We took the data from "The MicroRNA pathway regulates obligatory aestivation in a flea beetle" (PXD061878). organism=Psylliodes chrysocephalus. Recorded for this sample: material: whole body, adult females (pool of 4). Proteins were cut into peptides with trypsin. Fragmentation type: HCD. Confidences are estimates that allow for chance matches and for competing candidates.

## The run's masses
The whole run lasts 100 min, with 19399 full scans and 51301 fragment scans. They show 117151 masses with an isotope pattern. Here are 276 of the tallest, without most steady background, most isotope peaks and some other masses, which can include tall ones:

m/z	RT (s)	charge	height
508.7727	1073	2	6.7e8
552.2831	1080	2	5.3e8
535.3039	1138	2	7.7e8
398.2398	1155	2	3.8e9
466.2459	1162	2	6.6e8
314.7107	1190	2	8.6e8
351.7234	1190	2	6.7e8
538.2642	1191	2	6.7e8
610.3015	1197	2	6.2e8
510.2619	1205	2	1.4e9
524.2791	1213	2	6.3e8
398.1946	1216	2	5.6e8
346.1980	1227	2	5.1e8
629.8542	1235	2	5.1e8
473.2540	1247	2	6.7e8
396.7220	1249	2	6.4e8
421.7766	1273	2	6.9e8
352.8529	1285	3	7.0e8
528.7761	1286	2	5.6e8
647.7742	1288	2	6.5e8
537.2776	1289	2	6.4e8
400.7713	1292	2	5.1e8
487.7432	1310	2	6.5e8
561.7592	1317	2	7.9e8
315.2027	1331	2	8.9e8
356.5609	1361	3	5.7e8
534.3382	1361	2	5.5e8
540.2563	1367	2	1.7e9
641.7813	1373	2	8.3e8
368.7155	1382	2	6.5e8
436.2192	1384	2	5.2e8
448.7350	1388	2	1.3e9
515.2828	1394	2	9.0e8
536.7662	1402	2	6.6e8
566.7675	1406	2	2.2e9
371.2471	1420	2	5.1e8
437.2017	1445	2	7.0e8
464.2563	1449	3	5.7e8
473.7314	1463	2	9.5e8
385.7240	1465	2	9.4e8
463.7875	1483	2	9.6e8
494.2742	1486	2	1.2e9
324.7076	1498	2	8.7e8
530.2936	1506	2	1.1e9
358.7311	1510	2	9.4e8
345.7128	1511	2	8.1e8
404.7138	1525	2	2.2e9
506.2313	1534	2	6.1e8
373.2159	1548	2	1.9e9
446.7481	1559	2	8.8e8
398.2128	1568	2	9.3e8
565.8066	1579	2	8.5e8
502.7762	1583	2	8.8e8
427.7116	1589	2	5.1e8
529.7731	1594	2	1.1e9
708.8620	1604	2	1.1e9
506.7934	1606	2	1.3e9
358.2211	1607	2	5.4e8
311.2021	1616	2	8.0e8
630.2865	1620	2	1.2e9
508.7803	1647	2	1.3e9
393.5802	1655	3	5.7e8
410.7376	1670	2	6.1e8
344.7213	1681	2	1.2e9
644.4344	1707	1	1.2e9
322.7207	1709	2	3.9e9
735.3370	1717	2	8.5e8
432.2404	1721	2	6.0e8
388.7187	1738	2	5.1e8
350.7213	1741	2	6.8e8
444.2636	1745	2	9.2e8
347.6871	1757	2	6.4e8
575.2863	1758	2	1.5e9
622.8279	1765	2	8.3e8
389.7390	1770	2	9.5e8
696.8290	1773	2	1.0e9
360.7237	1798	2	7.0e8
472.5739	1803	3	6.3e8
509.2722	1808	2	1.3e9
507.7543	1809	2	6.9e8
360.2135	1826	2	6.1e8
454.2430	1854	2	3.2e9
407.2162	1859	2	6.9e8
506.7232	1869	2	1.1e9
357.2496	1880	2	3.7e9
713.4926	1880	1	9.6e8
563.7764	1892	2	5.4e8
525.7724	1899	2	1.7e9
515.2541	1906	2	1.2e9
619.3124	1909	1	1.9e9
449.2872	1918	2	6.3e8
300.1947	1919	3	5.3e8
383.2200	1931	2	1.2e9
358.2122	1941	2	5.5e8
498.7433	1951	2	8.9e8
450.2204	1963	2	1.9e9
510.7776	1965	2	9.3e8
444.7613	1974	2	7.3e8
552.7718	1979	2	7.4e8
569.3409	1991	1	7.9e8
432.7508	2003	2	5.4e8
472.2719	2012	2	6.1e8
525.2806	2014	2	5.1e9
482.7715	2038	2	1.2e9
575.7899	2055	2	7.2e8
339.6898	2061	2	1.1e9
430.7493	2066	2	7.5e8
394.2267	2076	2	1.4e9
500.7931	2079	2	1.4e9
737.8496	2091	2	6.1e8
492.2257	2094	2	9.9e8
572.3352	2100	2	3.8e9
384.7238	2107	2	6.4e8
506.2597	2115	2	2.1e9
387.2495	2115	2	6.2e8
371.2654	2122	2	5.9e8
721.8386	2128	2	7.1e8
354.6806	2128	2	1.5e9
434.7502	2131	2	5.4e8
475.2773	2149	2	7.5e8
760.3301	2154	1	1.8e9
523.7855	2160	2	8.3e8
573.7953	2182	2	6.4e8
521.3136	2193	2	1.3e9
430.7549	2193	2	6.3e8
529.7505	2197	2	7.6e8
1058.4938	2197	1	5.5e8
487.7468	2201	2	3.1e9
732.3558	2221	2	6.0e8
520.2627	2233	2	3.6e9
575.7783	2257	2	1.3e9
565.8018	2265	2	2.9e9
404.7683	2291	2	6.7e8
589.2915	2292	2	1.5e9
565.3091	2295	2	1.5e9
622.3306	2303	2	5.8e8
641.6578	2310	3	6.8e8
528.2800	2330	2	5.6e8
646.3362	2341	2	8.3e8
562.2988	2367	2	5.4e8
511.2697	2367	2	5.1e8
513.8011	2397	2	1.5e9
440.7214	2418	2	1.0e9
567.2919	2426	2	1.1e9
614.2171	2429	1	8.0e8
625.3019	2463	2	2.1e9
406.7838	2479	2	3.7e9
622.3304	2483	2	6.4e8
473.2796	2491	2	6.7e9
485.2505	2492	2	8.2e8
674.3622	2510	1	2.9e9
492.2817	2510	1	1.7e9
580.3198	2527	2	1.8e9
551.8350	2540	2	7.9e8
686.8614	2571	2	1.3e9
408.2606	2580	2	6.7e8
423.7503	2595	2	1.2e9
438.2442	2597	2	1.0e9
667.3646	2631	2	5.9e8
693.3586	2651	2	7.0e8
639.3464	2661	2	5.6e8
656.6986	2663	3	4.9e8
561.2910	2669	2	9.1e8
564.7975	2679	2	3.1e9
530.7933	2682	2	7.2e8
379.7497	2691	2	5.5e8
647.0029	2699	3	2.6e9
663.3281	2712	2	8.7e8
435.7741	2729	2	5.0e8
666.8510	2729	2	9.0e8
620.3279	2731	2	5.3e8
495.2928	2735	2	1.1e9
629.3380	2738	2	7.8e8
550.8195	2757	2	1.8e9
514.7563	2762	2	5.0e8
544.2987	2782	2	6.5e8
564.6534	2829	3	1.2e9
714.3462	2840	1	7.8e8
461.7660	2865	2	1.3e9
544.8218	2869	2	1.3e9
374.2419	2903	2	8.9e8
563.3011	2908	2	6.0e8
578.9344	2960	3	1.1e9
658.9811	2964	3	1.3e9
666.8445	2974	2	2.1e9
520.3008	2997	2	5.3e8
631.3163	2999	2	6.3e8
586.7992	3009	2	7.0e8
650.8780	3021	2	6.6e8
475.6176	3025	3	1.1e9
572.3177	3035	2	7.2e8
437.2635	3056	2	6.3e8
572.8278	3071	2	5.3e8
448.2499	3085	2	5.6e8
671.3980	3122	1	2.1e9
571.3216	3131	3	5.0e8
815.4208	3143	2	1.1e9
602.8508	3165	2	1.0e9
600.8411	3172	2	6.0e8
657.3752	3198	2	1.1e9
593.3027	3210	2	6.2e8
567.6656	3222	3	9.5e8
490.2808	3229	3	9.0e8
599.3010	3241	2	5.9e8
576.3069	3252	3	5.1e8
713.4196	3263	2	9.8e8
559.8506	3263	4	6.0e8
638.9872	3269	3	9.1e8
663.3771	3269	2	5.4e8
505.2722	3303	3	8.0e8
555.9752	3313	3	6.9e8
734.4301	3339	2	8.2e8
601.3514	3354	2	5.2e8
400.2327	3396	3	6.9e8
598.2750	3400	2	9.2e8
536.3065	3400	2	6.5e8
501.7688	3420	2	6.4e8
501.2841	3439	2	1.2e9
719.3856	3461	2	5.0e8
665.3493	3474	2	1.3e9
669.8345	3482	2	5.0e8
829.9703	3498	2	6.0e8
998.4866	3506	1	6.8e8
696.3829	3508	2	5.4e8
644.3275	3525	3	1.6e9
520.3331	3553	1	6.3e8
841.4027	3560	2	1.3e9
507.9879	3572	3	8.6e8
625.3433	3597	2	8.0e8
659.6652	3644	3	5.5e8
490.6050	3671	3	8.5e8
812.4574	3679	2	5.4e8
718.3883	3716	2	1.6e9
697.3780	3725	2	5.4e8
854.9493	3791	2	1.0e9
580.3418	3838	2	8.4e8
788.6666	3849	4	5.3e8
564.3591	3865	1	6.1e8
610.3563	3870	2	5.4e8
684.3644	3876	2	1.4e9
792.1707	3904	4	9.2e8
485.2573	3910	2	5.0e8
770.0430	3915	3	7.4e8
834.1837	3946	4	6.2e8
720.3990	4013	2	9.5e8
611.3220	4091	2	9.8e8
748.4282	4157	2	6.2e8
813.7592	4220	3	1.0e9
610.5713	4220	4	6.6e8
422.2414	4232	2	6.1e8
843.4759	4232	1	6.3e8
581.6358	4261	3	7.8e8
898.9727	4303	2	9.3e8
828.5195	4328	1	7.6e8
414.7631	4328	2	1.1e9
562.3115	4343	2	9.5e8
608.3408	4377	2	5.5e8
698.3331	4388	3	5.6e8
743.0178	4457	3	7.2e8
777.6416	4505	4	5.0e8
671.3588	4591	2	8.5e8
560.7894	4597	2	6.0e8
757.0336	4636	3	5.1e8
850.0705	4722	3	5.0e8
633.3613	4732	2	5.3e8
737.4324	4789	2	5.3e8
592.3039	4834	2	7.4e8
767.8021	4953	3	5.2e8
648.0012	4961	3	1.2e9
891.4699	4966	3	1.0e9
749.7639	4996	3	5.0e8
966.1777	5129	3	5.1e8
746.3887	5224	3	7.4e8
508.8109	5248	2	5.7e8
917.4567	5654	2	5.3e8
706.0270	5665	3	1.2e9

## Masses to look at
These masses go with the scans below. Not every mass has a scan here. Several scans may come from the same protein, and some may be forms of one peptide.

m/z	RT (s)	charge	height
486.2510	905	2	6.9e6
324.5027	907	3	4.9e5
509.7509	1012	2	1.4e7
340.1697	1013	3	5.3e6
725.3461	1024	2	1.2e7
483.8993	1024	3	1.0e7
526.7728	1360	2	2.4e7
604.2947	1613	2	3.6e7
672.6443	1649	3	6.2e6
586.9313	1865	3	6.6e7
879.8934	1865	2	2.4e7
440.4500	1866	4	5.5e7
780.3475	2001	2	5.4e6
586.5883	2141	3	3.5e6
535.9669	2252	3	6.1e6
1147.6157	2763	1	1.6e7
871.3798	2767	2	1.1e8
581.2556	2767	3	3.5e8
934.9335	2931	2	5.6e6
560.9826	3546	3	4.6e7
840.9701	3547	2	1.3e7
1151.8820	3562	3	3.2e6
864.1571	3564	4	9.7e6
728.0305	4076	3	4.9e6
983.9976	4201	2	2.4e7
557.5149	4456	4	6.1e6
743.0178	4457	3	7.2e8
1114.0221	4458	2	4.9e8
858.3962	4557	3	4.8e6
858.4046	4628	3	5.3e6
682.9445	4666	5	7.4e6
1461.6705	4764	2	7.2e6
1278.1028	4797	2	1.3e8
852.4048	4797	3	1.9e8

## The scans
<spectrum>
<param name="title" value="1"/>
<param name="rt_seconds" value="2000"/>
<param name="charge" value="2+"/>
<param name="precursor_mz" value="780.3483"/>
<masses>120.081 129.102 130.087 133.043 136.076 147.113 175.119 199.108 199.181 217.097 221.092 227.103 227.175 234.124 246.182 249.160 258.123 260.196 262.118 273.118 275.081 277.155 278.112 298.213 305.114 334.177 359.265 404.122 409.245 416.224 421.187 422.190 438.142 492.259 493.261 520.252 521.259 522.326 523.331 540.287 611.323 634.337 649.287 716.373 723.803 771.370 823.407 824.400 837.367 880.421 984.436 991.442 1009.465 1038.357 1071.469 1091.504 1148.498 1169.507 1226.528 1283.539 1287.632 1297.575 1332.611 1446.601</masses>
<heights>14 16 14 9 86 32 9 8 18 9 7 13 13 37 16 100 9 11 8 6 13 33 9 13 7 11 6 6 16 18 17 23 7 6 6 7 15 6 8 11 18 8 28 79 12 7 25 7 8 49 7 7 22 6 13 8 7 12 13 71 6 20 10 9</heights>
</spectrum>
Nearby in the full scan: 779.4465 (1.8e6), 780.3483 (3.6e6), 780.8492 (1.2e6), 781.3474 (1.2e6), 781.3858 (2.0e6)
Match: IYGGC(cam)EGPDAMYVK, secure, 99%
Ion assignments: 249.160 a2, 136.076 immonium Y, 1283.539 y12, 880.421 y8, 277.155 b2, 147.113 y1, 823.407 y7, 1009.465 y9, 611.323 y5, 409.245 y3, 129.102 y1-18, 246.182 y2, 130.087 y1-17, 1226.528 y11, 275.081 int(GGC(cam)), 1169.507 y10, 723.803 y13^2+, 334.177 b3, 540.287 y4, 1446.601 y13, 133.043 immonium C(cam), 278.112 int(YGG), 991.442 y9-18, 438.142 int(YGGC(cam)), 221.092 int(YG), 404.122 int(GGC(cam)E)

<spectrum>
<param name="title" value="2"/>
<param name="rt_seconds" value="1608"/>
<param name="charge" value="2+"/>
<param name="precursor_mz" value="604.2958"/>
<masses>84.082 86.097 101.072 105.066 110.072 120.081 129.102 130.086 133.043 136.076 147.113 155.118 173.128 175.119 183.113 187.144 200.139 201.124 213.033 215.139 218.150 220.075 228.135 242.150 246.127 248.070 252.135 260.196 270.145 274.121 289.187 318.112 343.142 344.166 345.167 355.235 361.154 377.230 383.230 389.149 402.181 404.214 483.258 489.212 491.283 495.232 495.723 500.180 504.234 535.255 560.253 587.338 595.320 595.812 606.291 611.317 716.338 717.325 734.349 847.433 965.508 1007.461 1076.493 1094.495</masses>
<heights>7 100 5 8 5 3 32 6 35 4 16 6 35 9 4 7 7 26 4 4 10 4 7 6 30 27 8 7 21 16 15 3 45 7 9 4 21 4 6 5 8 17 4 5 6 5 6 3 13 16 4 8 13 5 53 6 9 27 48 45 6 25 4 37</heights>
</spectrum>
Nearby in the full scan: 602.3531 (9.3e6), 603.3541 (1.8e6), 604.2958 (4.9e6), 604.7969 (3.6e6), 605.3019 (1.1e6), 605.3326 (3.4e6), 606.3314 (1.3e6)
Match: ISC(cam)LQAMDAAK, secure, 99%
Ion assignments: 86.097 immonium L/I, 606.291 y6, 734.349 y7, 343.142 b3-18, 847.433 y8, 1094.495 y10, 133.043 immonium C(cam), 173.128 a2, 129.102 y1-18, 246.127 int(C(cam)L-28), 717.325 y7-17, 248.070 int(SC(cam)), 201.124 b2, 1007.461 y9, 361.154 b3, 404.214 y4, 535.255 y5, 147.113 y1, 274.121 int(C(cam)L), 289.187 y3, 504.234 y9^2+, 218.150 y2, 716.338 y7-18, 402.181 int(C(cam)LQ), 84.082 immonium K-17, 200.139 y2-18, 242.150 int(LQ), 495.723 y9-17^2+, 130.086 y1-17, 495.232 y9-18^2+, 489.212 int(SC(cam)LQ), 101.072 immonium Q, 389.149 int(AMDA), 183.113 b2-18, 1076.493 y10-18, 220.075 int(SC(cam)-28), 318.112 int(AMD)

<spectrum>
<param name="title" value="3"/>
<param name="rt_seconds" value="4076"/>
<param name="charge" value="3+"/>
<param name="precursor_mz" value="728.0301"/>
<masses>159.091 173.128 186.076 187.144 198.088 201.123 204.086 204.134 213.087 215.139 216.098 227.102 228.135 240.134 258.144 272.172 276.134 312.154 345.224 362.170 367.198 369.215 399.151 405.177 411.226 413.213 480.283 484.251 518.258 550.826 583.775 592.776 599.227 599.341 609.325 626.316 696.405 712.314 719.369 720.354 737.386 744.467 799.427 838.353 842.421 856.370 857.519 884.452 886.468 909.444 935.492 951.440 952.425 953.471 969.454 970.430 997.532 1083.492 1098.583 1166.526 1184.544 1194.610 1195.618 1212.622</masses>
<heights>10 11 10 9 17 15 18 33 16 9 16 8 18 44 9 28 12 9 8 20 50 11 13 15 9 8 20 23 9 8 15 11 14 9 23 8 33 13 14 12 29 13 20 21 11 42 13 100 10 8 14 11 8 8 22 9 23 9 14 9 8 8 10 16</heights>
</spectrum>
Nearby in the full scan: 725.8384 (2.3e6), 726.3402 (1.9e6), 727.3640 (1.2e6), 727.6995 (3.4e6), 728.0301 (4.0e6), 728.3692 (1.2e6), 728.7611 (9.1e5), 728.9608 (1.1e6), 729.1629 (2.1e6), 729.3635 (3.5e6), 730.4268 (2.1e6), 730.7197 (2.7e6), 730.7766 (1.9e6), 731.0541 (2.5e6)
Match: EKPEGDEAINTLFQEIYGK picked at isotope +1, secure, 99%
Ion assignments: 884.452 y7, 367.198 y3, 240.134 b2-18, 856.370 b8, 204.134 y2, 737.386 y6, 609.325 y5, 997.532 y8, 969.454 b9, 838.353 b8-18, 480.283 y4, 228.135 int(IN), 198.088 int(NT-18), 1212.622 y10, 216.098 int(NT), 583.775 b11-18^2+, 405.177 int(FQE), 599.227 int(PEGDEA), 719.369 y6-18, 1098.583 y9, 399.151 int(PEGD), 720.354 y6-17, 276.134 int(FQ), 951.440 b9-18, 592.776 b11^2+, 1195.618 y10-18 13C, 187.144 int(TL-28), 1083.492 b10, 215.139 int(TL), 518.258 int(LFQE), 1166.526 b11-18, 258.144 b2, 952.425 b9-17, 1194.610 y10-18, 1184.544 b11, 227.102 int(PE), 953.471 y17-18^2+

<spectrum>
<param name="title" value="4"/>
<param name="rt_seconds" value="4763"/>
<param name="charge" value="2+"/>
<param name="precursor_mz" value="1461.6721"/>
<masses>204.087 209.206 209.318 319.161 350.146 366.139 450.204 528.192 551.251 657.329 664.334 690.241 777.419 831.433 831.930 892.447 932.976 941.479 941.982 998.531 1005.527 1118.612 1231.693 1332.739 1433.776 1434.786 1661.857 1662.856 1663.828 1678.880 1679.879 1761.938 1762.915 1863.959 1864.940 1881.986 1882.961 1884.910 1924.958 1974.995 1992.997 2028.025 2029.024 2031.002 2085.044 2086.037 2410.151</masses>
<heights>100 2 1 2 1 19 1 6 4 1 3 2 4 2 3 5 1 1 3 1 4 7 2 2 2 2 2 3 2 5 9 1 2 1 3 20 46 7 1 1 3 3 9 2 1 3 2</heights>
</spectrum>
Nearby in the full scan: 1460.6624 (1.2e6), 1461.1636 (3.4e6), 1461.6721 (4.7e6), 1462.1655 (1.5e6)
Match: MN(HexNAc3Hex3Fuc1)TTILLDIITMGDK picked at isotope +2, probable, 90%
Ion assignments: 204.087 ox HexNAc, 366.139 ox HexHexNAc, 1679.879 Y0 13C, 2029.024 Y1+Fuc 13C, 1118.612 y10, 528.192 ox Hex2HexNAc, 892.447 y8, 1678.880 Y0, 777.419 y7, 551.251 y5, 1005.527 y9, 2028.025 Y1+Fuc, 2086.037 Y2 13C, 941.982 Y1^2+ 13C, 664.334 y6, 319.161 y3, 1434.786 y13 13C, 1231.693 y11, 1332.739 y12, 1433.776 y13, 941.479 Y1^2+, 657.329 b6-17, 450.204 y4, 998.531 b9-17, 2085.044 Y2

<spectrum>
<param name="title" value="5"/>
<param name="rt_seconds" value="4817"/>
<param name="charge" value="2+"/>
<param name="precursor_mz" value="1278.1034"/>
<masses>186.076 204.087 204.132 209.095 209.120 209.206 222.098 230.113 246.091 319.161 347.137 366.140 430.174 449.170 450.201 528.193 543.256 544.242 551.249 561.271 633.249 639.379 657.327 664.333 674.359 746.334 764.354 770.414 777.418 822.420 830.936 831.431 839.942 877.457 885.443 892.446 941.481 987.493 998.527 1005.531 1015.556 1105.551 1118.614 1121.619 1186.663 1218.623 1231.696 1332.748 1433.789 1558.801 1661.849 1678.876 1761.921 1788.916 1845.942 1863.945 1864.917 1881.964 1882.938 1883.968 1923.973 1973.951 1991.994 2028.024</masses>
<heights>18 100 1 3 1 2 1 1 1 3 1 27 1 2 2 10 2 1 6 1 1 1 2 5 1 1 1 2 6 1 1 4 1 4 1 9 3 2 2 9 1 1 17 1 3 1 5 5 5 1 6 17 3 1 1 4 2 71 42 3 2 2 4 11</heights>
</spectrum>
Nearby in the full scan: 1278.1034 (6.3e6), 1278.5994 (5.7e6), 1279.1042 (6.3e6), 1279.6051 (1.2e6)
Match: MN(HexNAc2Hex2Fuc1)TTILLDIITMGDK, probable, 90%
Ion assignments: 204.087 ox HexNAc, 1881.964 Y1, 366.140 ox HexHexNAc, 186.076 ox HexNAc-H2O, 1118.614 y10, 1678.876 Y0, 2028.024 Y1+Fuc, 528.193 ox Hex2HexNAc, 1005.531 y9, 892.446 y8, 777.418 y7, 551.249 y5, 1433.789 y13, 1231.696 y11, 664.333 y6, 1332.748 y12, 319.161 y3, 941.481 Y1^2+, 770.414 b7-17, 657.327 b6-17, 450.201 y4, 543.256 b5-18, 998.527 b9-17, 1015.556 b9, 544.242 b5-17, 885.443 b8-17, 430.174 b4-18, 561.271 b5, 347.137 b3, 839.942 Y0^2+, 246.091 b2, 674.359 b6

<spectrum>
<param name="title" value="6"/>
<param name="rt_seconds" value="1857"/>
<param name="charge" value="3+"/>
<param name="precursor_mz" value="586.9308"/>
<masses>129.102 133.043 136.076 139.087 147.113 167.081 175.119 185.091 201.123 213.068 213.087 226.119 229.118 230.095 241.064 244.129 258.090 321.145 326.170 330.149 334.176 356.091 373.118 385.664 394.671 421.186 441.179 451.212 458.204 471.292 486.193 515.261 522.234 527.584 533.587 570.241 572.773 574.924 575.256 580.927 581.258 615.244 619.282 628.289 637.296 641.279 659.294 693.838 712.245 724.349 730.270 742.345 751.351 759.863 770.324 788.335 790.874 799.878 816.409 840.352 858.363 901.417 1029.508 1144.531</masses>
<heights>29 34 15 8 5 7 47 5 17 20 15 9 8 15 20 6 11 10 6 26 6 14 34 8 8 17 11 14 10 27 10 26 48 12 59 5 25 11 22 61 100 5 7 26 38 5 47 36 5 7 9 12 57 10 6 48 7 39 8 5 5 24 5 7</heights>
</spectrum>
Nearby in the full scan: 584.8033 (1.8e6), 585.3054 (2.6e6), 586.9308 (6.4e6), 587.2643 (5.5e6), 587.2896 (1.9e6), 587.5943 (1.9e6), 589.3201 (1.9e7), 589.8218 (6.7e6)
Match: C(cam)PDIEDKIEHTMDR, secure, 99%
Ion assignments: 581.258 p-17^3+, 580.927 p-18^3+, 533.587 y13^3+, 751.351 y12^2+, 522.234 y4, 788.335 y6, 175.119 y1, 659.294 y5, 799.878 y13^2+, 637.296 y10^2+, 693.838 y11^2+, 373.118 b3, 133.043 a1, 628.289 y10-18^2+, 330.149 y5^2+, 515.261 y8^2+, 572.773 y9^2+, 901.417 y7, 201.123 int(DI-28), 421.186 y3, 230.095 a2, 213.087 int(PD), 451.212 y7^2+, 742.345 y12-18^2+, 258.090 b2, 321.145 y5-18^2+, 730.270 b6, 385.664 y6-18^2+, 229.118 int(DI), 394.671 y6^2+, 790.874 y13-18^2+, 1144.531 y9, 619.282 b10^2+, 244.129 int(DK), 326.170 int(PDI), 770.324 y6-18, 185.091 int(PD-28), 570.241 int(PDIED), 840.352 b7-18, 1029.508 y8, 641.279 y5-18, 858.363 b7, 615.244 b5

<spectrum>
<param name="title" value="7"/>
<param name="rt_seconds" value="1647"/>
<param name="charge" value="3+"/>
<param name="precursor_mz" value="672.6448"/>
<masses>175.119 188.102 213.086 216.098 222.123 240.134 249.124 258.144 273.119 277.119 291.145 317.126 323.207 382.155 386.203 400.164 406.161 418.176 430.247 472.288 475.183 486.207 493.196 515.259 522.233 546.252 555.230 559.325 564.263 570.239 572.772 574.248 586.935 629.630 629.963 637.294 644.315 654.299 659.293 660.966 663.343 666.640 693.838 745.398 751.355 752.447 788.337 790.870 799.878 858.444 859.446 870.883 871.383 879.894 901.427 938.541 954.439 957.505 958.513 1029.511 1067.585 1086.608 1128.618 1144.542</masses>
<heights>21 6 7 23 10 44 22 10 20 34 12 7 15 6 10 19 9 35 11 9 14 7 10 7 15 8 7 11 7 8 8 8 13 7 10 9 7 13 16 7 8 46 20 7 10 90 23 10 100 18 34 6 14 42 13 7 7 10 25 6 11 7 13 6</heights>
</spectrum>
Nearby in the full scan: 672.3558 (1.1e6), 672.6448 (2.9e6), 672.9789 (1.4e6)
Against scan 6, the neutral mass is about 257.14 Da heavier. Shared peaks include that scan's y8, y8^2+, y9, y9^2+, y10^2+, y11^2+, y12^2+ and y13^2+.
Match: EKC(cam)PDIEDKIEHTMDR, secure, 99%
Ion assignments: 799.878 y13^2+, 666.640 p-18^3+, 240.134 b2-18, 879.894 y14^2+, 418.176 b3, 788.337 y6, 175.119 y1, 693.838 y11^2+, 273.119 y2-17, 400.164 b3-18, 659.293 y5, 522.233 y4, 871.383 y14-17^2+, 586.935 y14^3+, 901.427 y7, 790.870 y13-18^2+, 629.963 y15^3+ 13C, 751.355 y12^2+, 258.144 b2, 637.294 y10^2+, 572.772 y9^2+, 570.239 int(PDIED), 213.086 int(PD), 564.263 y9-17^2+, 515.259 y8^2+, 629.630 y15^3+, 870.883 y14-18^2+, 1144.542 y9, 1029.511 y8

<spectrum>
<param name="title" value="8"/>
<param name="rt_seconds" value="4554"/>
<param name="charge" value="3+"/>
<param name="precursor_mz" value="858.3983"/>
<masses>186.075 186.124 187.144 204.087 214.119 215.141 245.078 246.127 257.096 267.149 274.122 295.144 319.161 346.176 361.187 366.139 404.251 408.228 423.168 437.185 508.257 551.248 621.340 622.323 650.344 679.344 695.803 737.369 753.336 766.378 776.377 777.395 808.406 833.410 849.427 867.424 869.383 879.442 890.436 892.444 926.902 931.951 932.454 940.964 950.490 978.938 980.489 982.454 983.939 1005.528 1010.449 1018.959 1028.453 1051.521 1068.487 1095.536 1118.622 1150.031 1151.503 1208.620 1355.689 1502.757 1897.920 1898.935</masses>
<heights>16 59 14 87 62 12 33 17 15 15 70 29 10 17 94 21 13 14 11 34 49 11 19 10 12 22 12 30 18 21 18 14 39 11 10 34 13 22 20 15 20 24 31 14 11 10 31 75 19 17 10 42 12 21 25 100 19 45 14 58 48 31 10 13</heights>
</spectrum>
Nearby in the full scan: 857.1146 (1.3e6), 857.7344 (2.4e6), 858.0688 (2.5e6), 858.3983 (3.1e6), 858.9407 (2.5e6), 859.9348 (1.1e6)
Match: none found

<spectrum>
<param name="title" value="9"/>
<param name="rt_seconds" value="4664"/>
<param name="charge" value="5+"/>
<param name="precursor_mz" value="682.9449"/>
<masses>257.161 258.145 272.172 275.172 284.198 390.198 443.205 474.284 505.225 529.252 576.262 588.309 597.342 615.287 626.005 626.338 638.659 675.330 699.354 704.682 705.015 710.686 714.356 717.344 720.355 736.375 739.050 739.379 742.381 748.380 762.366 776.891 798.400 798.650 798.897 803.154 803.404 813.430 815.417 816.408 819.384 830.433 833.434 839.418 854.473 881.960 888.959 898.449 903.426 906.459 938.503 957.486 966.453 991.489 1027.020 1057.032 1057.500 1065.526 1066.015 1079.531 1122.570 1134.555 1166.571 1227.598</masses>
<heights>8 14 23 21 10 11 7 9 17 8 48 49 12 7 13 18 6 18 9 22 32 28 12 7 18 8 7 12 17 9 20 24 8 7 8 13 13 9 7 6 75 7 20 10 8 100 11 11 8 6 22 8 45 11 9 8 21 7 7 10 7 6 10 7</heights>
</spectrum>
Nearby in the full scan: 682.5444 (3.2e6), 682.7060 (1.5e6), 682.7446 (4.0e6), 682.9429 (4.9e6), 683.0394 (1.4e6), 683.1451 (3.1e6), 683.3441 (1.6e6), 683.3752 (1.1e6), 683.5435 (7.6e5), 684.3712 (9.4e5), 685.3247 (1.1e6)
Match: TVFTGHTAVVEDVAWHLLHESLFGSVADDQK picked at isotope +2, probable, 90%
Ion assignments: 819.384 y8, 576.262 y5, 966.453 y9, 275.172 y2, 762.366 y7, 675.330 y6, 505.225 y4, 258.145 y2-17, 714.356 b14^2+, 991.489 y17^2+, 390.198 y3, 898.449 y16^2+, 1166.571 y11, 1079.531 y10, 748.380 b20^3+, 1027.020 y18^2+, 798.897 b15-18^2+ 13C, 257.161 y2-18, 798.400 b15-18^2+, 443.205 int(FTGH)

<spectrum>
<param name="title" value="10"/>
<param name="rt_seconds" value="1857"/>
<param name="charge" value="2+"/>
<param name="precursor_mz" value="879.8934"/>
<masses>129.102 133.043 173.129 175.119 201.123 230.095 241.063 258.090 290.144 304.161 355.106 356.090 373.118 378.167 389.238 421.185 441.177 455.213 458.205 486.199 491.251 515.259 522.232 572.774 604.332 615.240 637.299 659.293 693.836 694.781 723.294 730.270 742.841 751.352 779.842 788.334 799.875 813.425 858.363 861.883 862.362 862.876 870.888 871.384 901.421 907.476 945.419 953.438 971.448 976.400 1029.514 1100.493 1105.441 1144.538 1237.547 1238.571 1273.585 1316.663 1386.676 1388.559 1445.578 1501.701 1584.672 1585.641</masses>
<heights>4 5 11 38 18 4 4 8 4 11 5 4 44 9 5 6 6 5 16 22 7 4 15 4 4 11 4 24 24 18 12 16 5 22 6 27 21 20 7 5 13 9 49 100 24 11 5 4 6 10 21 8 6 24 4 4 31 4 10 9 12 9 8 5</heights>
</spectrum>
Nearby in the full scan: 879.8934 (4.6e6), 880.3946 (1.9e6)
Same neutral mass as scan 6, at another charge and at about the same time. Shared peaks include that scan's y8, y8^2+, y9, y9^2+, y10^2+, y11^2+, y12^2+ and y13^2+.
Match: C(cam)PDIEDKIEHTMDR, secure, 99%
Ion assignments: 871.384 p-17^2+, 870.888 p-18^2+, 373.118 b3, 175.119 y1, 1273.585 y10, 788.334 y6, 1144.538 y9, 693.836 y11^2+, 659.293 y5, 901.421 y7, 486.199 b4, 751.352 y12^2+, 799.875 y13^2+, 1029.514 y8, 730.270 b6, 458.205 a4, 522.232 y4, 615.240 b5, 1386.676 y11, 1501.701 y12, 1584.672 b13, 1100.493 b9, 258.090 b2, 858.363 b7, 421.185 y3, 971.448 b8, 133.043 a1, 355.106 b3-18, 742.841 y12-17^2+, 455.213 int(PDIE), 290.144 y2, 637.299 y10^2+, 1237.547 b10, 230.095 a2, 572.774 y9^2+, 515.259 y8^2+, 953.438 b8-18

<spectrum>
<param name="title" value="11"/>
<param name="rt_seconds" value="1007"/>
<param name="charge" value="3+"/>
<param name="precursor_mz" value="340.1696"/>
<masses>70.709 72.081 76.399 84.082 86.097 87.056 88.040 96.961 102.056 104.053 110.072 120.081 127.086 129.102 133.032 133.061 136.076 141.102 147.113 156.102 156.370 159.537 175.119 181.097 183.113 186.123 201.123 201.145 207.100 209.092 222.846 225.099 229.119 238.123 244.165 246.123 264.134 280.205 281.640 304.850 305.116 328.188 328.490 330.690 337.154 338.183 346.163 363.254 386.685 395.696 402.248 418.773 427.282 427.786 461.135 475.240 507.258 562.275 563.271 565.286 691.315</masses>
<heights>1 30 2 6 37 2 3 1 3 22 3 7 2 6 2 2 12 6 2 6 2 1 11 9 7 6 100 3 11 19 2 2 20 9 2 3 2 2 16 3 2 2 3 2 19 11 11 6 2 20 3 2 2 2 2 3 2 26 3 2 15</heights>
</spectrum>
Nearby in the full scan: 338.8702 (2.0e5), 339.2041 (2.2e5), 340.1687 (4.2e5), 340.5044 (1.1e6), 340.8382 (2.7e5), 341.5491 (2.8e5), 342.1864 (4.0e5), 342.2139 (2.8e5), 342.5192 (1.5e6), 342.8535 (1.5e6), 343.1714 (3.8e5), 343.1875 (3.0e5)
Match: DIVESHYR, secure, 99%
Ion assignments: 201.123 a2, 86.097 immonium L/I, 72.081 immonium V, 562.275 y4, 229.119 b2, 395.696 y6^2+, 337.154 y5-18^2+, 281.640 y4^2+, 691.315 y5, 136.076 immonium Y, 175.119 y1, 338.183 y2, 346.163 y5^2+, 238.123 y3^2+, 475.240 y3, 88.040 a1, 102.056 immonium E, 110.072 immonium H, 386.685 y6-18^2+, 264.134 y6^3+, 225.099 int(SH), 328.188 b3

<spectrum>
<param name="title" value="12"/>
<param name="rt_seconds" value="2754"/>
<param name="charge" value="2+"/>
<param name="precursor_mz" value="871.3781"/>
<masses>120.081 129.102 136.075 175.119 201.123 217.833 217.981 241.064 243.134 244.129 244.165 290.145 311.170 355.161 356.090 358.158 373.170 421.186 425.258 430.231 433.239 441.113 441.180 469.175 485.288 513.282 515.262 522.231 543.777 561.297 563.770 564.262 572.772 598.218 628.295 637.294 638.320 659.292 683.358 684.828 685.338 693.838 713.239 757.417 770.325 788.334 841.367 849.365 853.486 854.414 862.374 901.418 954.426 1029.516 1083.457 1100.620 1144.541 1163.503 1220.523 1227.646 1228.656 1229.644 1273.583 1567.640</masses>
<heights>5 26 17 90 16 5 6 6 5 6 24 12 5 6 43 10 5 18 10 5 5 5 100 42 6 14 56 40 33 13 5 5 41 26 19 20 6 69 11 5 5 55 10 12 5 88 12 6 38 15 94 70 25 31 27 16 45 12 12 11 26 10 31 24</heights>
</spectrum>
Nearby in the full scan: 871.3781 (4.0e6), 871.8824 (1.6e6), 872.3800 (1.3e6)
Relative to scan 6, this peptide measures about 17.03 Da lighter. The peaks in common include that scan's y6, y7, y8, y8^2+, y9, y9^2+, y10^2+ and y11^2+. Moved by the same mass: scan 6's b2 to 241.064, b3 to 356.090, b5 to 598.218, b6 to 713.239.
Match: C(pyrocam)PDIEDKIEHTMDR, favoured, 75%
Ion assignments: 441.180 a4, 862.374 p-18^2+, 175.119 y1, 788.334 y6, 901.418 y7, 659.292 y5, 515.262 y8^2+, 693.838 y11^2+, 1144.541 y9, 356.090 b3, 469.175 b4, 572.772 y9^2+, 522.231 y4, 1029.516 y8, 1273.583 y10, 1083.457 b9, 598.218 b5, 954.426 b8, 1567.640 b13, 637.294 y10^2+, 628.295 y10-18^2+, 421.186 y3, 1220.523 b10, 290.145 y2, 358.158 int(DIE), 713.239 b6, 241.064 b2, 244.129 int(DK), 355.161 int(EDK-18), 563.770 y9-18^2+, 243.134 int(IE), 770.325 y6-18, 373.170 int(EDK), 684.828 y11-18^2+, 564.262 y9-17^2+

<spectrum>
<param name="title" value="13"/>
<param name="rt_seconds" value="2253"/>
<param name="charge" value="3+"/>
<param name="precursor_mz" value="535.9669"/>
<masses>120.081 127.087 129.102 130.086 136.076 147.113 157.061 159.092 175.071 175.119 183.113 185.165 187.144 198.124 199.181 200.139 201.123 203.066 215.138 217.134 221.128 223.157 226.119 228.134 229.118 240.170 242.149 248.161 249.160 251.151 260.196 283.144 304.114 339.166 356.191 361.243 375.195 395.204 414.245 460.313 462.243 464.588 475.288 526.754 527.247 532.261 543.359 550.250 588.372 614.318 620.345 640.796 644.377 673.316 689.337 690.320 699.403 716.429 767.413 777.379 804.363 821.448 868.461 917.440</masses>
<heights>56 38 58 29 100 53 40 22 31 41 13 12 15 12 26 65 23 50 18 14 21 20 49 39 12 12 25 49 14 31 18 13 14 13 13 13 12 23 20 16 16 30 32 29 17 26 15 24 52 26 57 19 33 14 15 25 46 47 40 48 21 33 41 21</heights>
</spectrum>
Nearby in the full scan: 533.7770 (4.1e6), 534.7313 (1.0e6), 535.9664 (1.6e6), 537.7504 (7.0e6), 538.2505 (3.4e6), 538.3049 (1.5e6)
Match: NIKEEYLQLNITK, secure, 99%
Ion assignments: 136.076 immonium Y, 200.139 a2, 129.102 y1-18, 147.113 y1, 588.372 y5, 248.161 y2, 777.379 b6, 716.429 y6, 699.403 y6-17, 228.134 b2, 475.288 y4, 130.086 y1-17, 614.318 b5, 550.250 int(KEEY), 361.243 y3, 356.191 int(QLN)

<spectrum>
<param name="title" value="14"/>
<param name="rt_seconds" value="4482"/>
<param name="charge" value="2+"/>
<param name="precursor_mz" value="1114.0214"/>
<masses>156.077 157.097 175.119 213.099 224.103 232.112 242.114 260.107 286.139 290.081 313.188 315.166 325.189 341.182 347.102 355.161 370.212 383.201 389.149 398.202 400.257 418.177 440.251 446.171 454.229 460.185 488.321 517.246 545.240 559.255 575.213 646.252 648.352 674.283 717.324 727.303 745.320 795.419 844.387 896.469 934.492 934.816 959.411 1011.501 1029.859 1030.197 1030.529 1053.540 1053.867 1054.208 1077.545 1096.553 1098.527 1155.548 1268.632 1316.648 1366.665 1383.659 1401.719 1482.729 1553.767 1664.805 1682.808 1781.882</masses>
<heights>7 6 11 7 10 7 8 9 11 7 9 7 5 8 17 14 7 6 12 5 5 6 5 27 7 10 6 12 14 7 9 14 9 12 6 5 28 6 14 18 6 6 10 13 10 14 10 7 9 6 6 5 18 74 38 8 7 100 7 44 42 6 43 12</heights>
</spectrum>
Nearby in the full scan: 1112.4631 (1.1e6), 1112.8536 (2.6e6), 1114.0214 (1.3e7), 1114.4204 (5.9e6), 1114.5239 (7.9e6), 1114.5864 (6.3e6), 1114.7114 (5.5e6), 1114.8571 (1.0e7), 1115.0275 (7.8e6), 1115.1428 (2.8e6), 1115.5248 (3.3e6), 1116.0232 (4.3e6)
Match: VGEC(cam)VEAVDLGSDTFC(cam)SLIR, secure, 99%
Ion assignments: 1383.659 y12, 1155.548 y10, 1482.729 y13, 1682.808 y15, 1553.767 y14, 1268.632 y11, 745.320 b7, 446.171 b4, 1098.527 y9, 896.469 y7, 347.102 int(GEC(cam)), 545.240 b5, 844.387 b8, 1011.501 y8, 674.283 b6, 389.149 int(EC(cam)V), 517.246 a5, 1781.882 y16, 286.139 b3, 175.119 y1, 959.411 b9, 460.185 int(C(cam)VEA), 648.352 y5, 260.107 int(C(cam)V), 232.112 int(C(cam)V-28), 290.081 int(EC(cam)), 795.419 y6, 418.177 a4, 1664.805 y15-18, 488.321 y4, 157.097 b2, 717.324 a7, 727.303 b7-18

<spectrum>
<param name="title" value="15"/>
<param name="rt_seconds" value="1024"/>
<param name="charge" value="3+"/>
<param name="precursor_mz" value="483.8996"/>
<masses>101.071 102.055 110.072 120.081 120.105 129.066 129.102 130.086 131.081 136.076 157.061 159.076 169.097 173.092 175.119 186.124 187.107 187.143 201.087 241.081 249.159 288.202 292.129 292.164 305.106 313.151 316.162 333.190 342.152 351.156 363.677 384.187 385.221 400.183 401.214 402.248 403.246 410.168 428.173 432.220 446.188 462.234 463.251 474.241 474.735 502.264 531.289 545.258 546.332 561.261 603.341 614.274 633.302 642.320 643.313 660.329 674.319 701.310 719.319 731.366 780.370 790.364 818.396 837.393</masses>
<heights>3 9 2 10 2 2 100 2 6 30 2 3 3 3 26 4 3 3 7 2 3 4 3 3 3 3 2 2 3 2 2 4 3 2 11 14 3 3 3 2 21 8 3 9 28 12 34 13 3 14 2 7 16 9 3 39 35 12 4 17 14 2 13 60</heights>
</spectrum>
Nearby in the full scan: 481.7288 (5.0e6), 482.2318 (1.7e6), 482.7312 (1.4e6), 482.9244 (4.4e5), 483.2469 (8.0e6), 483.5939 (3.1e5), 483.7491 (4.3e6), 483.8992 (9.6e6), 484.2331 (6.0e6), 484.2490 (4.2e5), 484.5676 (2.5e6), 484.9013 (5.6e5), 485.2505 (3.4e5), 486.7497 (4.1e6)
Match: KDSDVSSAEENLR, secure, 99%
Ion assignments: 660.329 y5, 531.289 y4, 175.119 y1, 446.188 b4, 731.366 y6, 402.248 y3, 818.396 y7, 545.258 b5, 701.310 b7-18, 102.055 immonium E, 642.320 y5-18, 614.274 b6-18, 288.202 y2, 719.319 b7, 313.151 b3-18, 428.173 b4-18, 385.221 y3-17, 643.313 y5-17, 790.364 b8, 351.156 b7-18^2+

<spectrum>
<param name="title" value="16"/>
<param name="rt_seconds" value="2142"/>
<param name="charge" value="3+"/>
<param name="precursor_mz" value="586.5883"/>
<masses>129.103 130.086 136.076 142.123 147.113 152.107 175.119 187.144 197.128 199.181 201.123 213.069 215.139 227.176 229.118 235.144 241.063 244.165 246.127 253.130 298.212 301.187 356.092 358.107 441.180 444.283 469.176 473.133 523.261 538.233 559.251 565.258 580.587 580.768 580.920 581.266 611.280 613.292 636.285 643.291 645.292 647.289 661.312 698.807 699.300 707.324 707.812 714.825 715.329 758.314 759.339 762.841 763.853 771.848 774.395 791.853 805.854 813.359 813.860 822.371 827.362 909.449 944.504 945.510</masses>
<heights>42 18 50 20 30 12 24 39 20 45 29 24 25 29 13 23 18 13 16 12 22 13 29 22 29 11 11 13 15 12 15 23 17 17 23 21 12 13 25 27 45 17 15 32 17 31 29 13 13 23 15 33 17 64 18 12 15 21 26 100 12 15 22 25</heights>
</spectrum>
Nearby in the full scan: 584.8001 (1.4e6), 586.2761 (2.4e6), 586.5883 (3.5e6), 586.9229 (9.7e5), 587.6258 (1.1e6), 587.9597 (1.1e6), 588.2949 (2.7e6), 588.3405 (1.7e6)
Match: C(pyrocam)PDIEDKIEHTM(ox)DR, uncertain, 60%
Ion assignments: 645.292 y10^2+, 441.180 a4, 356.092 b3, 636.285 y10-18^2+, 213.069 a2, 175.119 y1, 580.920 p-17^3+, 581.266 y9^2+ 13C, 241.063 b2, 580.768 y9^2+, 580.587 p-18^3+, 759.339 y12^2+, 523.261 y8^2+, 613.292 y10-64^2+, 538.233 y4, 469.176 b4

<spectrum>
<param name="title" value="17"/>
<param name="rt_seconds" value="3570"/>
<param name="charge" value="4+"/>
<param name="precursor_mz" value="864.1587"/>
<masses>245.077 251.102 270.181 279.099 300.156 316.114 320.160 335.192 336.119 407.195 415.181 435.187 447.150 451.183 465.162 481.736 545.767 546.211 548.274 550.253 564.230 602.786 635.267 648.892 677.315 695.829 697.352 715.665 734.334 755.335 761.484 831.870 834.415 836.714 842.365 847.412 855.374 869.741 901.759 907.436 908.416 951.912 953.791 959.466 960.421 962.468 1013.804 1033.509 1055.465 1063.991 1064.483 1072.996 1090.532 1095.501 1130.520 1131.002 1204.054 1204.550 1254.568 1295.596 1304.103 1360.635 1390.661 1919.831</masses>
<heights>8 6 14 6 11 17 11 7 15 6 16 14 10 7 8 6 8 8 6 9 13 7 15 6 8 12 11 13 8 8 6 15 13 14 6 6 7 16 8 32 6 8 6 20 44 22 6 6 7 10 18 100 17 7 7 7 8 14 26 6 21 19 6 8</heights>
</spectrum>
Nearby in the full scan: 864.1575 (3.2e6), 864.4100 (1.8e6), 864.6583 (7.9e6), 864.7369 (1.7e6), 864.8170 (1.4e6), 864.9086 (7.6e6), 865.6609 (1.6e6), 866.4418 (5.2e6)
Match: VAEDYGVIVTFDPKPMEGDWNGAGAHTNFSTK, secure, 99%
Ion assignments: 1072.996 y20^2+, 960.421 y18^2+, 907.436 y25^3+, 1254.568 y23^2+, 962.468 y9, 1304.103 y24^2+, 959.466 y27^3+, 1360.635 y25^2+, 1064.483 y20-17^2+, 1090.532 y11, 316.114 int(AED), 415.181 b4, 869.741 y24^3+, 336.119 int(DYG), 635.267 b6, 1204.550 y12, 836.714 y23^3+, 435.187 int(DYGV), 270.181 int(GVI), 715.665 y20^3+, 834.415 y7, 695.829 y13^2+, 697.352 y6, 300.156 b3, 320.160 int(YGV), 1063.991 y20-18^2+, 1204.054 y22^2+, 1919.831 y18, 545.767 y11^2+, 245.077 int(ED), 465.162 int(EDYG), 951.912 y18-17^2+, 734.334 b7, 1130.520 y21^2+, 335.192 y3, 602.786 y12^2+, 1013.804 y28^3+, 1033.509 y10, 481.736 y9^2+, 847.412 b8, 1390.661 y13, 1295.596 y24-17^2+, 279.099 int(DY), 251.102 int(DY-28)

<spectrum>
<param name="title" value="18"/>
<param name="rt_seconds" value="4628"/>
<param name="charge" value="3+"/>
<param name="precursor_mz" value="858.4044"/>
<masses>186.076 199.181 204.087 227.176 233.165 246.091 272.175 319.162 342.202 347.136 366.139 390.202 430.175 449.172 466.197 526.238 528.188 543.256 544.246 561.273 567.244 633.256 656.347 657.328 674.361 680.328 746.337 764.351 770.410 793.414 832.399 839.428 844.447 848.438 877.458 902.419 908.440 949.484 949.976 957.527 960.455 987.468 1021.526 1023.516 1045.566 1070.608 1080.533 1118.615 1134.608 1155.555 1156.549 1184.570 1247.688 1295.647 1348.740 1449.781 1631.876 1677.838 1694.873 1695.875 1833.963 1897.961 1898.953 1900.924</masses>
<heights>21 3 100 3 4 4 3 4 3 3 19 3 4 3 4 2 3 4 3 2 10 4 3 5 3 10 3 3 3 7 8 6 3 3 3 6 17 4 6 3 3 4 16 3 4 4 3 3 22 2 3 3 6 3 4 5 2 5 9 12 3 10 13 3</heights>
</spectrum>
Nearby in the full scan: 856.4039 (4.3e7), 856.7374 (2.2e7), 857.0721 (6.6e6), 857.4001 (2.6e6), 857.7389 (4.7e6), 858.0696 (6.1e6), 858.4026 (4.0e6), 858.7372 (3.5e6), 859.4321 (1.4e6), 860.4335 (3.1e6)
Match: MNTTILLDIITM(ox)GDK plus an N-glycan near 876 Da; its composition is open, taking the precursor as the M+2 isotope peak, probable, 90%
Ion assignments: 204.087 ox HexNAc, 1134.608 y10, 186.076 ox HexNAc-H2O, 366.139 ox HexHexNAc, 908.440 y8, 1021.526 y9, 1898.953 Y1 13C, 1695.875 Y0 13C, 680.328 y6, 567.244 y5, 1897.961 Y1, 1694.873 Y0, 793.414 y7, 1247.688 y11, 657.328 b6-17, 1449.781 y13, 1070.608 y10-64, 1348.740 y12, 319.162 y3, 543.256 b5-18, 466.197 y4, 949.484 Y1^2+, 430.175 b4-18, 246.091 b2, 449.172 y4-17, 770.410 b7-17, 674.361 b6, 227.176 int(IL), 957.527 y9-64, 844.447 y8-64, 342.202 int(LLD), 544.246 b5-17, 528.188 ox Hex2HexNAc, 656.347 b6-18, 347.136 b3, 199.181 int(IL-28), 561.273 b5

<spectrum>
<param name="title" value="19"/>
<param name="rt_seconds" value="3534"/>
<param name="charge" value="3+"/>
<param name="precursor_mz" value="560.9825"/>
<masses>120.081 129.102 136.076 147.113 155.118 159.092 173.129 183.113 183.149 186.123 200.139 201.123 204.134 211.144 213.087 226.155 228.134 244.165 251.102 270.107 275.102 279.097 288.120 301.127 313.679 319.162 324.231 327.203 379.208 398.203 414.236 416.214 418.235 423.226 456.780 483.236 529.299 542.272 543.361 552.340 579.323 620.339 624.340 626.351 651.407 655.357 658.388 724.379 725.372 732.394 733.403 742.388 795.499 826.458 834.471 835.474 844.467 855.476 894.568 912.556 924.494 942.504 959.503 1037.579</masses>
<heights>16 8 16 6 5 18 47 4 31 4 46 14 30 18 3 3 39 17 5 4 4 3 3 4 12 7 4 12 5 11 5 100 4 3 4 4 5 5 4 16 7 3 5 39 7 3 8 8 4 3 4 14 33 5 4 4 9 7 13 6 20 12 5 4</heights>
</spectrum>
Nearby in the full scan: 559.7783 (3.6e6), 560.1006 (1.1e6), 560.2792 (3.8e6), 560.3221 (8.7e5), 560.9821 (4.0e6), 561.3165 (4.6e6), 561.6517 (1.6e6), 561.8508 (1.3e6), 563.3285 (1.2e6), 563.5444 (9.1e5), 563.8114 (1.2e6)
Match: SLIQHYLSLPIPDGK, secure, 99%
Ion assignments: 416.214 y4, 173.129 a2, 626.351 y6, 183.149 int(LP-28), 204.134 y2, 924.494 b8-18, 211.144 int(LP), 136.076 immonium Y, 201.123 b2, 742.388 b6, 313.679 y6^2+, 942.504 b8, 398.203 y4-18, 129.102 y1-18, 724.379 b6-18, 319.162 y3, 855.476 b7, 579.323 b5, 147.113 y1, 379.208 int(IQH), 542.272 int(IQHY), 529.299 y5, 1037.579 b9-18, 183.113 b2-18, 270.107 int(PDG), 324.231 int(LPI), 186.123 y2-18, 301.127 int(HY), 213.087 int(PD), 423.226 int(PIPD), 620.339 y11^2+, 732.394 y13-17^2+

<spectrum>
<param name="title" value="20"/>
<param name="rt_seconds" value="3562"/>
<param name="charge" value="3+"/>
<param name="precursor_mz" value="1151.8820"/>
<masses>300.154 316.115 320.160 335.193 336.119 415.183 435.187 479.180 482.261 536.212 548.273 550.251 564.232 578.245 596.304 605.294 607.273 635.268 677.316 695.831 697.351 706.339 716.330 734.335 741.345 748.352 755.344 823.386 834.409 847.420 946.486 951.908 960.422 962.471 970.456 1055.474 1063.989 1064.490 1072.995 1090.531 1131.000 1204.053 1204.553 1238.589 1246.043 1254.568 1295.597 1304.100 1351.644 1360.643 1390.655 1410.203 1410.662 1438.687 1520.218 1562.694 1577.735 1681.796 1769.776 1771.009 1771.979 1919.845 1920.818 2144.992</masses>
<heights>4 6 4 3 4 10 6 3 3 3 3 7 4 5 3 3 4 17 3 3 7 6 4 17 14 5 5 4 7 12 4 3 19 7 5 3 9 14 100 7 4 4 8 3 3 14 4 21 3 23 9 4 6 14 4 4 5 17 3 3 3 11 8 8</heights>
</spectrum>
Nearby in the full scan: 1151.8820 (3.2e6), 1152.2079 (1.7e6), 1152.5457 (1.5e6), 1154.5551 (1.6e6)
The same neutral mass as scan 17, at another charge and at about the same time. Recurring here: that scan's y13^2+, y18, y18^2+, y20^2+, y22^2+, y23^2+, y24^2+ and y25^2+.
Match: VAEDYGVIVTFDPKPMEGDWNGAGAHTNFSTK, probable, 90%
Ion assignments: 1072.995 y20^2+, 1360.643 y25^2+, 1304.100 y24^2+, 960.422 y18^2+, 734.335 b7, 635.268 b6, 1254.568 y23^2+, 1064.490 y20-17^2+, 1438.687 y27^2+, 847.420 b8, 1919.845 y18, 415.183 b4, 1390.655 y13, 1063.989 y20-18^2+, 2144.992 y20, 1204.553 y22^2+ 13C, 1090.531 y11, 550.251 a5, 834.409 y7, 697.351 y6, 962.471 y9, 316.115 int(AED), 435.187 int(DYGV), 706.339 a7, 578.245 b5, 1577.735 y29^2+, 1520.218 y28^2+, 1562.694 y15, 1204.053 y22^2+, 716.330 b7-18, 946.486 b9, 1295.597 y24-17^2+, 320.160 int(YGV), 607.273 a6, 300.154 b3, 336.119 int(DYG), 1246.043 y23-17^2+, 335.193 y3, 1351.644 y25-18^2+, 695.831 y13^2+, 596.304 y5, 482.261 y4, 479.180 int(AEDY), 951.908 y18-17^2+

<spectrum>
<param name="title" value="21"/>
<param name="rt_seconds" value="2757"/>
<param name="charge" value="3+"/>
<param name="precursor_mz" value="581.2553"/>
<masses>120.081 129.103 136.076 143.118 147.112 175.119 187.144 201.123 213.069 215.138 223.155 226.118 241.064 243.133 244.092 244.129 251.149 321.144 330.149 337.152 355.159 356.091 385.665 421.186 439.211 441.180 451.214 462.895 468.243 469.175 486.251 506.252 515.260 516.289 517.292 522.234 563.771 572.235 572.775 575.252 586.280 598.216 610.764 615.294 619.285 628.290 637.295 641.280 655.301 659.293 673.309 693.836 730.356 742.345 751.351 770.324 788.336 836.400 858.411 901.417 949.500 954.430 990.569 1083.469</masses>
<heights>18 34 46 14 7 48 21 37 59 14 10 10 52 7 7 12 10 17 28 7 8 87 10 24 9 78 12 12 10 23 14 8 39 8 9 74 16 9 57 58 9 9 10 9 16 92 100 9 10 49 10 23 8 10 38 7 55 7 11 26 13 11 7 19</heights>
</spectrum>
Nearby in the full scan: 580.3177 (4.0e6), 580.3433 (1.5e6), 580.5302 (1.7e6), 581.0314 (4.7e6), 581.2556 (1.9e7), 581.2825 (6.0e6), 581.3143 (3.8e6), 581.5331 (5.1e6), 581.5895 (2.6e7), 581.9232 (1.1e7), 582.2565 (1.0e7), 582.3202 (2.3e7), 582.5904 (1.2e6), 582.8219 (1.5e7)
Relative to scan 6, this peptide measures about 17.03 Da lighter. Shared peaks include that scan's y6, y7, y7^2+, y8^2+, y9^2+, y10^2+, y11^2+ and y12^2+. Moved by the same mass, divided by the ion's charge: that scan's b2 to 241.064, b3 to 356.091, b5 to 598.216, b10^2+ to 610.764.
Match: C(pyrocam)PDIEDKIEHTMDR, favoured, 75%
Ion assignments: 637.295 y10^2+, 628.290 y10-18^2+, 356.091 b3, 441.180 a4, 522.234 y4, 213.069 a2, 575.252 p-18^3+, 572.775 y9^2+, 788.336 y6, 241.064 b2, 659.293 y5, 175.119 y1, 515.260 y8^2+, 751.351 y12^2+, 330.149 y5^2+, 901.417 y7, 421.186 y3, 693.836 y11^2+, 469.175 b4, 1083.469 b9, 321.144 y5-18^2+, 563.771 y9-18^2+, 215.138 int(IE-28), 462.895 y11^3+, 451.214 y7^2+, 244.129 int(DK), 954.430 b8, 385.665 y6-18^2+, 610.764 b10^2+, 742.345 y12-18^2+, 598.216 b5, 641.280 y5-18, 506.252 y8-18^2+, 243.133 int(IE), 770.324 y6-18

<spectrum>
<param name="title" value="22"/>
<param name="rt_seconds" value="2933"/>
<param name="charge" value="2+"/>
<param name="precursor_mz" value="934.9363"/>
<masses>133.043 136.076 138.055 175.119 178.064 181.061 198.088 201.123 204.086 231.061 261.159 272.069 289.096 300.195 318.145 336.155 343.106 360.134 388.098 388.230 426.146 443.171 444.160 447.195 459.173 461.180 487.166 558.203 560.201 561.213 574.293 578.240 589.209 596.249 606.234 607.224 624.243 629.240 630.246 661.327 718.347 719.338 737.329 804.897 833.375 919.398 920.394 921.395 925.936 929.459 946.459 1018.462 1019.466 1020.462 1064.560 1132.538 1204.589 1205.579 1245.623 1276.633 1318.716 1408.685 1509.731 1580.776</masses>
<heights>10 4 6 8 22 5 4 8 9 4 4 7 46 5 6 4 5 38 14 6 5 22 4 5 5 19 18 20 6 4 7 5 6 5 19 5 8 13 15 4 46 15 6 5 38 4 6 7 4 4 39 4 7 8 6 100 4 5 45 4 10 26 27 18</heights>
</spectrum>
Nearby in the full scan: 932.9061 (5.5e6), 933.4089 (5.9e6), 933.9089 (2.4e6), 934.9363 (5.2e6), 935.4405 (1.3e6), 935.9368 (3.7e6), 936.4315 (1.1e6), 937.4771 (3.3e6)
Match: no peptide assigned

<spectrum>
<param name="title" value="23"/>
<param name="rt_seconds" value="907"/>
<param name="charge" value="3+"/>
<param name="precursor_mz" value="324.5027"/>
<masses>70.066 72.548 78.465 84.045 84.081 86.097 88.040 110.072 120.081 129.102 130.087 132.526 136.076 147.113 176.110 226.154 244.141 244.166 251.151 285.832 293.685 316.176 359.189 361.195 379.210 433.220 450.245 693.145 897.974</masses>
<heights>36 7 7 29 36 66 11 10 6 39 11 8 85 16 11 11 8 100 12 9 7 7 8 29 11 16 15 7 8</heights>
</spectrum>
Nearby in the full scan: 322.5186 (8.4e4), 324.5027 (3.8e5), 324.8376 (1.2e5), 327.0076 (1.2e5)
Match: HIQAYDPK, secure, 99%
Ion assignments: 244.166 y2, 136.076 immonium Y, 86.097 immonium L/I, 129.102 y1-18, 70.066 immonium P, 84.081 immonium K-17, 84.045 immonium Q-17, 361.195 b3-18, 147.113 y1, 433.220 b4-17, 450.245 b4, 251.151 b2, 379.210 b3, 226.154 y2-18, 88.040 immonium D, 130.087 y1-17, 110.072 immonium H, 359.189 y3

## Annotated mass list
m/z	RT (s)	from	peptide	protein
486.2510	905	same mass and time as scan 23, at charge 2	HIQAYDPK	Glutamine synthetase (A0A9P0G9M5)
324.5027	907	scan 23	HIQAYDPK	Glutamine synthetase (A0A9P0G9M5)
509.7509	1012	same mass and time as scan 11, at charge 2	DIVESHYR	Glutamine synthetase (A0A9P0G9M5)
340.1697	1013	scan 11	DIVESHYR	Glutamine synthetase (A0A9P0G9M5)
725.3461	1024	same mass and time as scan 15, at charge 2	KDSDVSSAEENLR	Uncharacterized protein (A0A9P0CMK9)
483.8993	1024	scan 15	KDSDVSSAEENLR	Uncharacterized protein (A0A9P0CMK9)
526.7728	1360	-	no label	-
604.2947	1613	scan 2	ISC(cam)LQAMDAAK	Glutamine synthetase (A0A9P0G9M5)
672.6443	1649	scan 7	EKC(cam)PDIEDKIEHTMDR	Uncharacterized protein (A0A9P0CMK9)
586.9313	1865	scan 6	C(cam)PDIEDKIEHTMDR	Uncharacterized protein (A0A9P0CMK9)
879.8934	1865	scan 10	C(cam)PDIEDKIEHTMDR	Uncharacterized protein (A0A9P0CMK9)
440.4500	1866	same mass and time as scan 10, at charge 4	C(cam)PDIEDKIEHTMDR	Uncharacterized protein (A0A9P0CMK9)
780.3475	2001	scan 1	IYGGC(cam)EGPDAMYVK	Elongin-C (A0A9P0CZW4)
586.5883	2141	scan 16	C(pyrocam)PDIEDKIEHTM(ox)DR (uncertain)	Uncharacterized protein (A0A9P0CMK9), if the peptide is right
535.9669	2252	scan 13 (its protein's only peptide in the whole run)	NIKEEYLQLNITK	Uncharacterized protein (A0A9P0GC65) (rests on one peptide)
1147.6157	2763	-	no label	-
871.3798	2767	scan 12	C(pyrocam)PDIEDKIEHTMDR (uncertain)	Uncharacterized protein (A0A9P0CMK9), if the peptide is right
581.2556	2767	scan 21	C(pyrocam)PDIEDKIEHTMDR (uncertain)	Uncharacterized protein (A0A9P0CMK9), if the peptide is right
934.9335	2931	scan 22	no label	-
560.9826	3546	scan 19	SLIQHYLSLPIPDGK	Glutamine synthetase (A0A9P0G9M5)
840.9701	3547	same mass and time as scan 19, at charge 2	SLIQHYLSLPIPDGK	Glutamine synthetase (A0A9P0G9M5)
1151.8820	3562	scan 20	VAEDYGVIVTFDPKPMEGDWNGAGAHTNFSTK	Glutamine synthetase (A0A9P0G9M5)
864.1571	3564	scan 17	VAEDYGVIVTFDPKPMEGDWNGAGAHTNFSTK	Glutamine synthetase (A0A9P0G9M5)
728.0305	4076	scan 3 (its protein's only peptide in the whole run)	EKPEGDEAINTLFQEIYGK picked at isotope +1	Uncharacterized protein (A0A9P0GC65) (rests on one peptide)
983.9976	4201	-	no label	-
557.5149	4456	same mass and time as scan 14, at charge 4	VGEC(cam)VEAVDLGSDTFC(cam)SLIR	Uncharacterized protein (A0A9P0CMK9)
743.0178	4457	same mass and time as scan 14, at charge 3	VGEC(cam)VEAVDLGSDTFC(cam)SLIR	Uncharacterized protein (A0A9P0CMK9)
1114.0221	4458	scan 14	VGEC(cam)VEAVDLGSDTFC(cam)SLIR	Uncharacterized protein (A0A9P0CMK9)
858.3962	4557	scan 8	no label	-
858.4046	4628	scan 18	MNTTILLDIITM(ox)GDK with an N-glycan of about 876 Da, composition not settled, taking the precursor as the M+2 isotope peak	Uncharacterized protein (A0A9P0CMK9)
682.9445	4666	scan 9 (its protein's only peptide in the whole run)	TVFTGHTAVVEDVAWHLLHESLFGSVADDQK picked at isotope +2	Histone-binding protein RBBP4-like N-terminal domain-containing protein (A0A9P0GHH0) (rests on one peptide)
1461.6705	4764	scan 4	MN(HexNAc3Hex3Fuc1)TTILLDIITMGDK picked at isotope +2	Uncharacterized protein (A0A9P0CMK9)
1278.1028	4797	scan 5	MN(HexNAc2Hex2Fuc1)TTILLDIITMGDK	Uncharacterized protein (A0A9P0CMK9)
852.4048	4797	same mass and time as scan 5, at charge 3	MN(HexNAc2Hex2Fuc1)TTILLDIITMGDK	Uncharacterized protein (A0A9P0CMK9)

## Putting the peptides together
- Scans 2, 11, 17, 19, 20 and 23: 5 peptides of Glutamine synthetase (PSYICH_LOCUS2371, A0A9P0G9M5). These scans cover residues 16-30, 120-130, 179-186, 233-264 and 289-296 of its 368 residues.
- Scans 3 and 13: 2 peptides of Uncharacterized protein (PSYICH_LOCUS10403, A0A9P0GC65). These scans cover residues 35-47 and 150-168 of its 215 residues.
- Scans 4, 5, 6, 7, 10, 14, 15 and 18: 5 peptides of Uncharacterized protein (PSYICH_LOCUS2983, A0A9P0CMK9). These scans cover residues 20-32, 42-56 and 59-94 of its 230 residues. Scans 12, 16 and 21 may belong here too.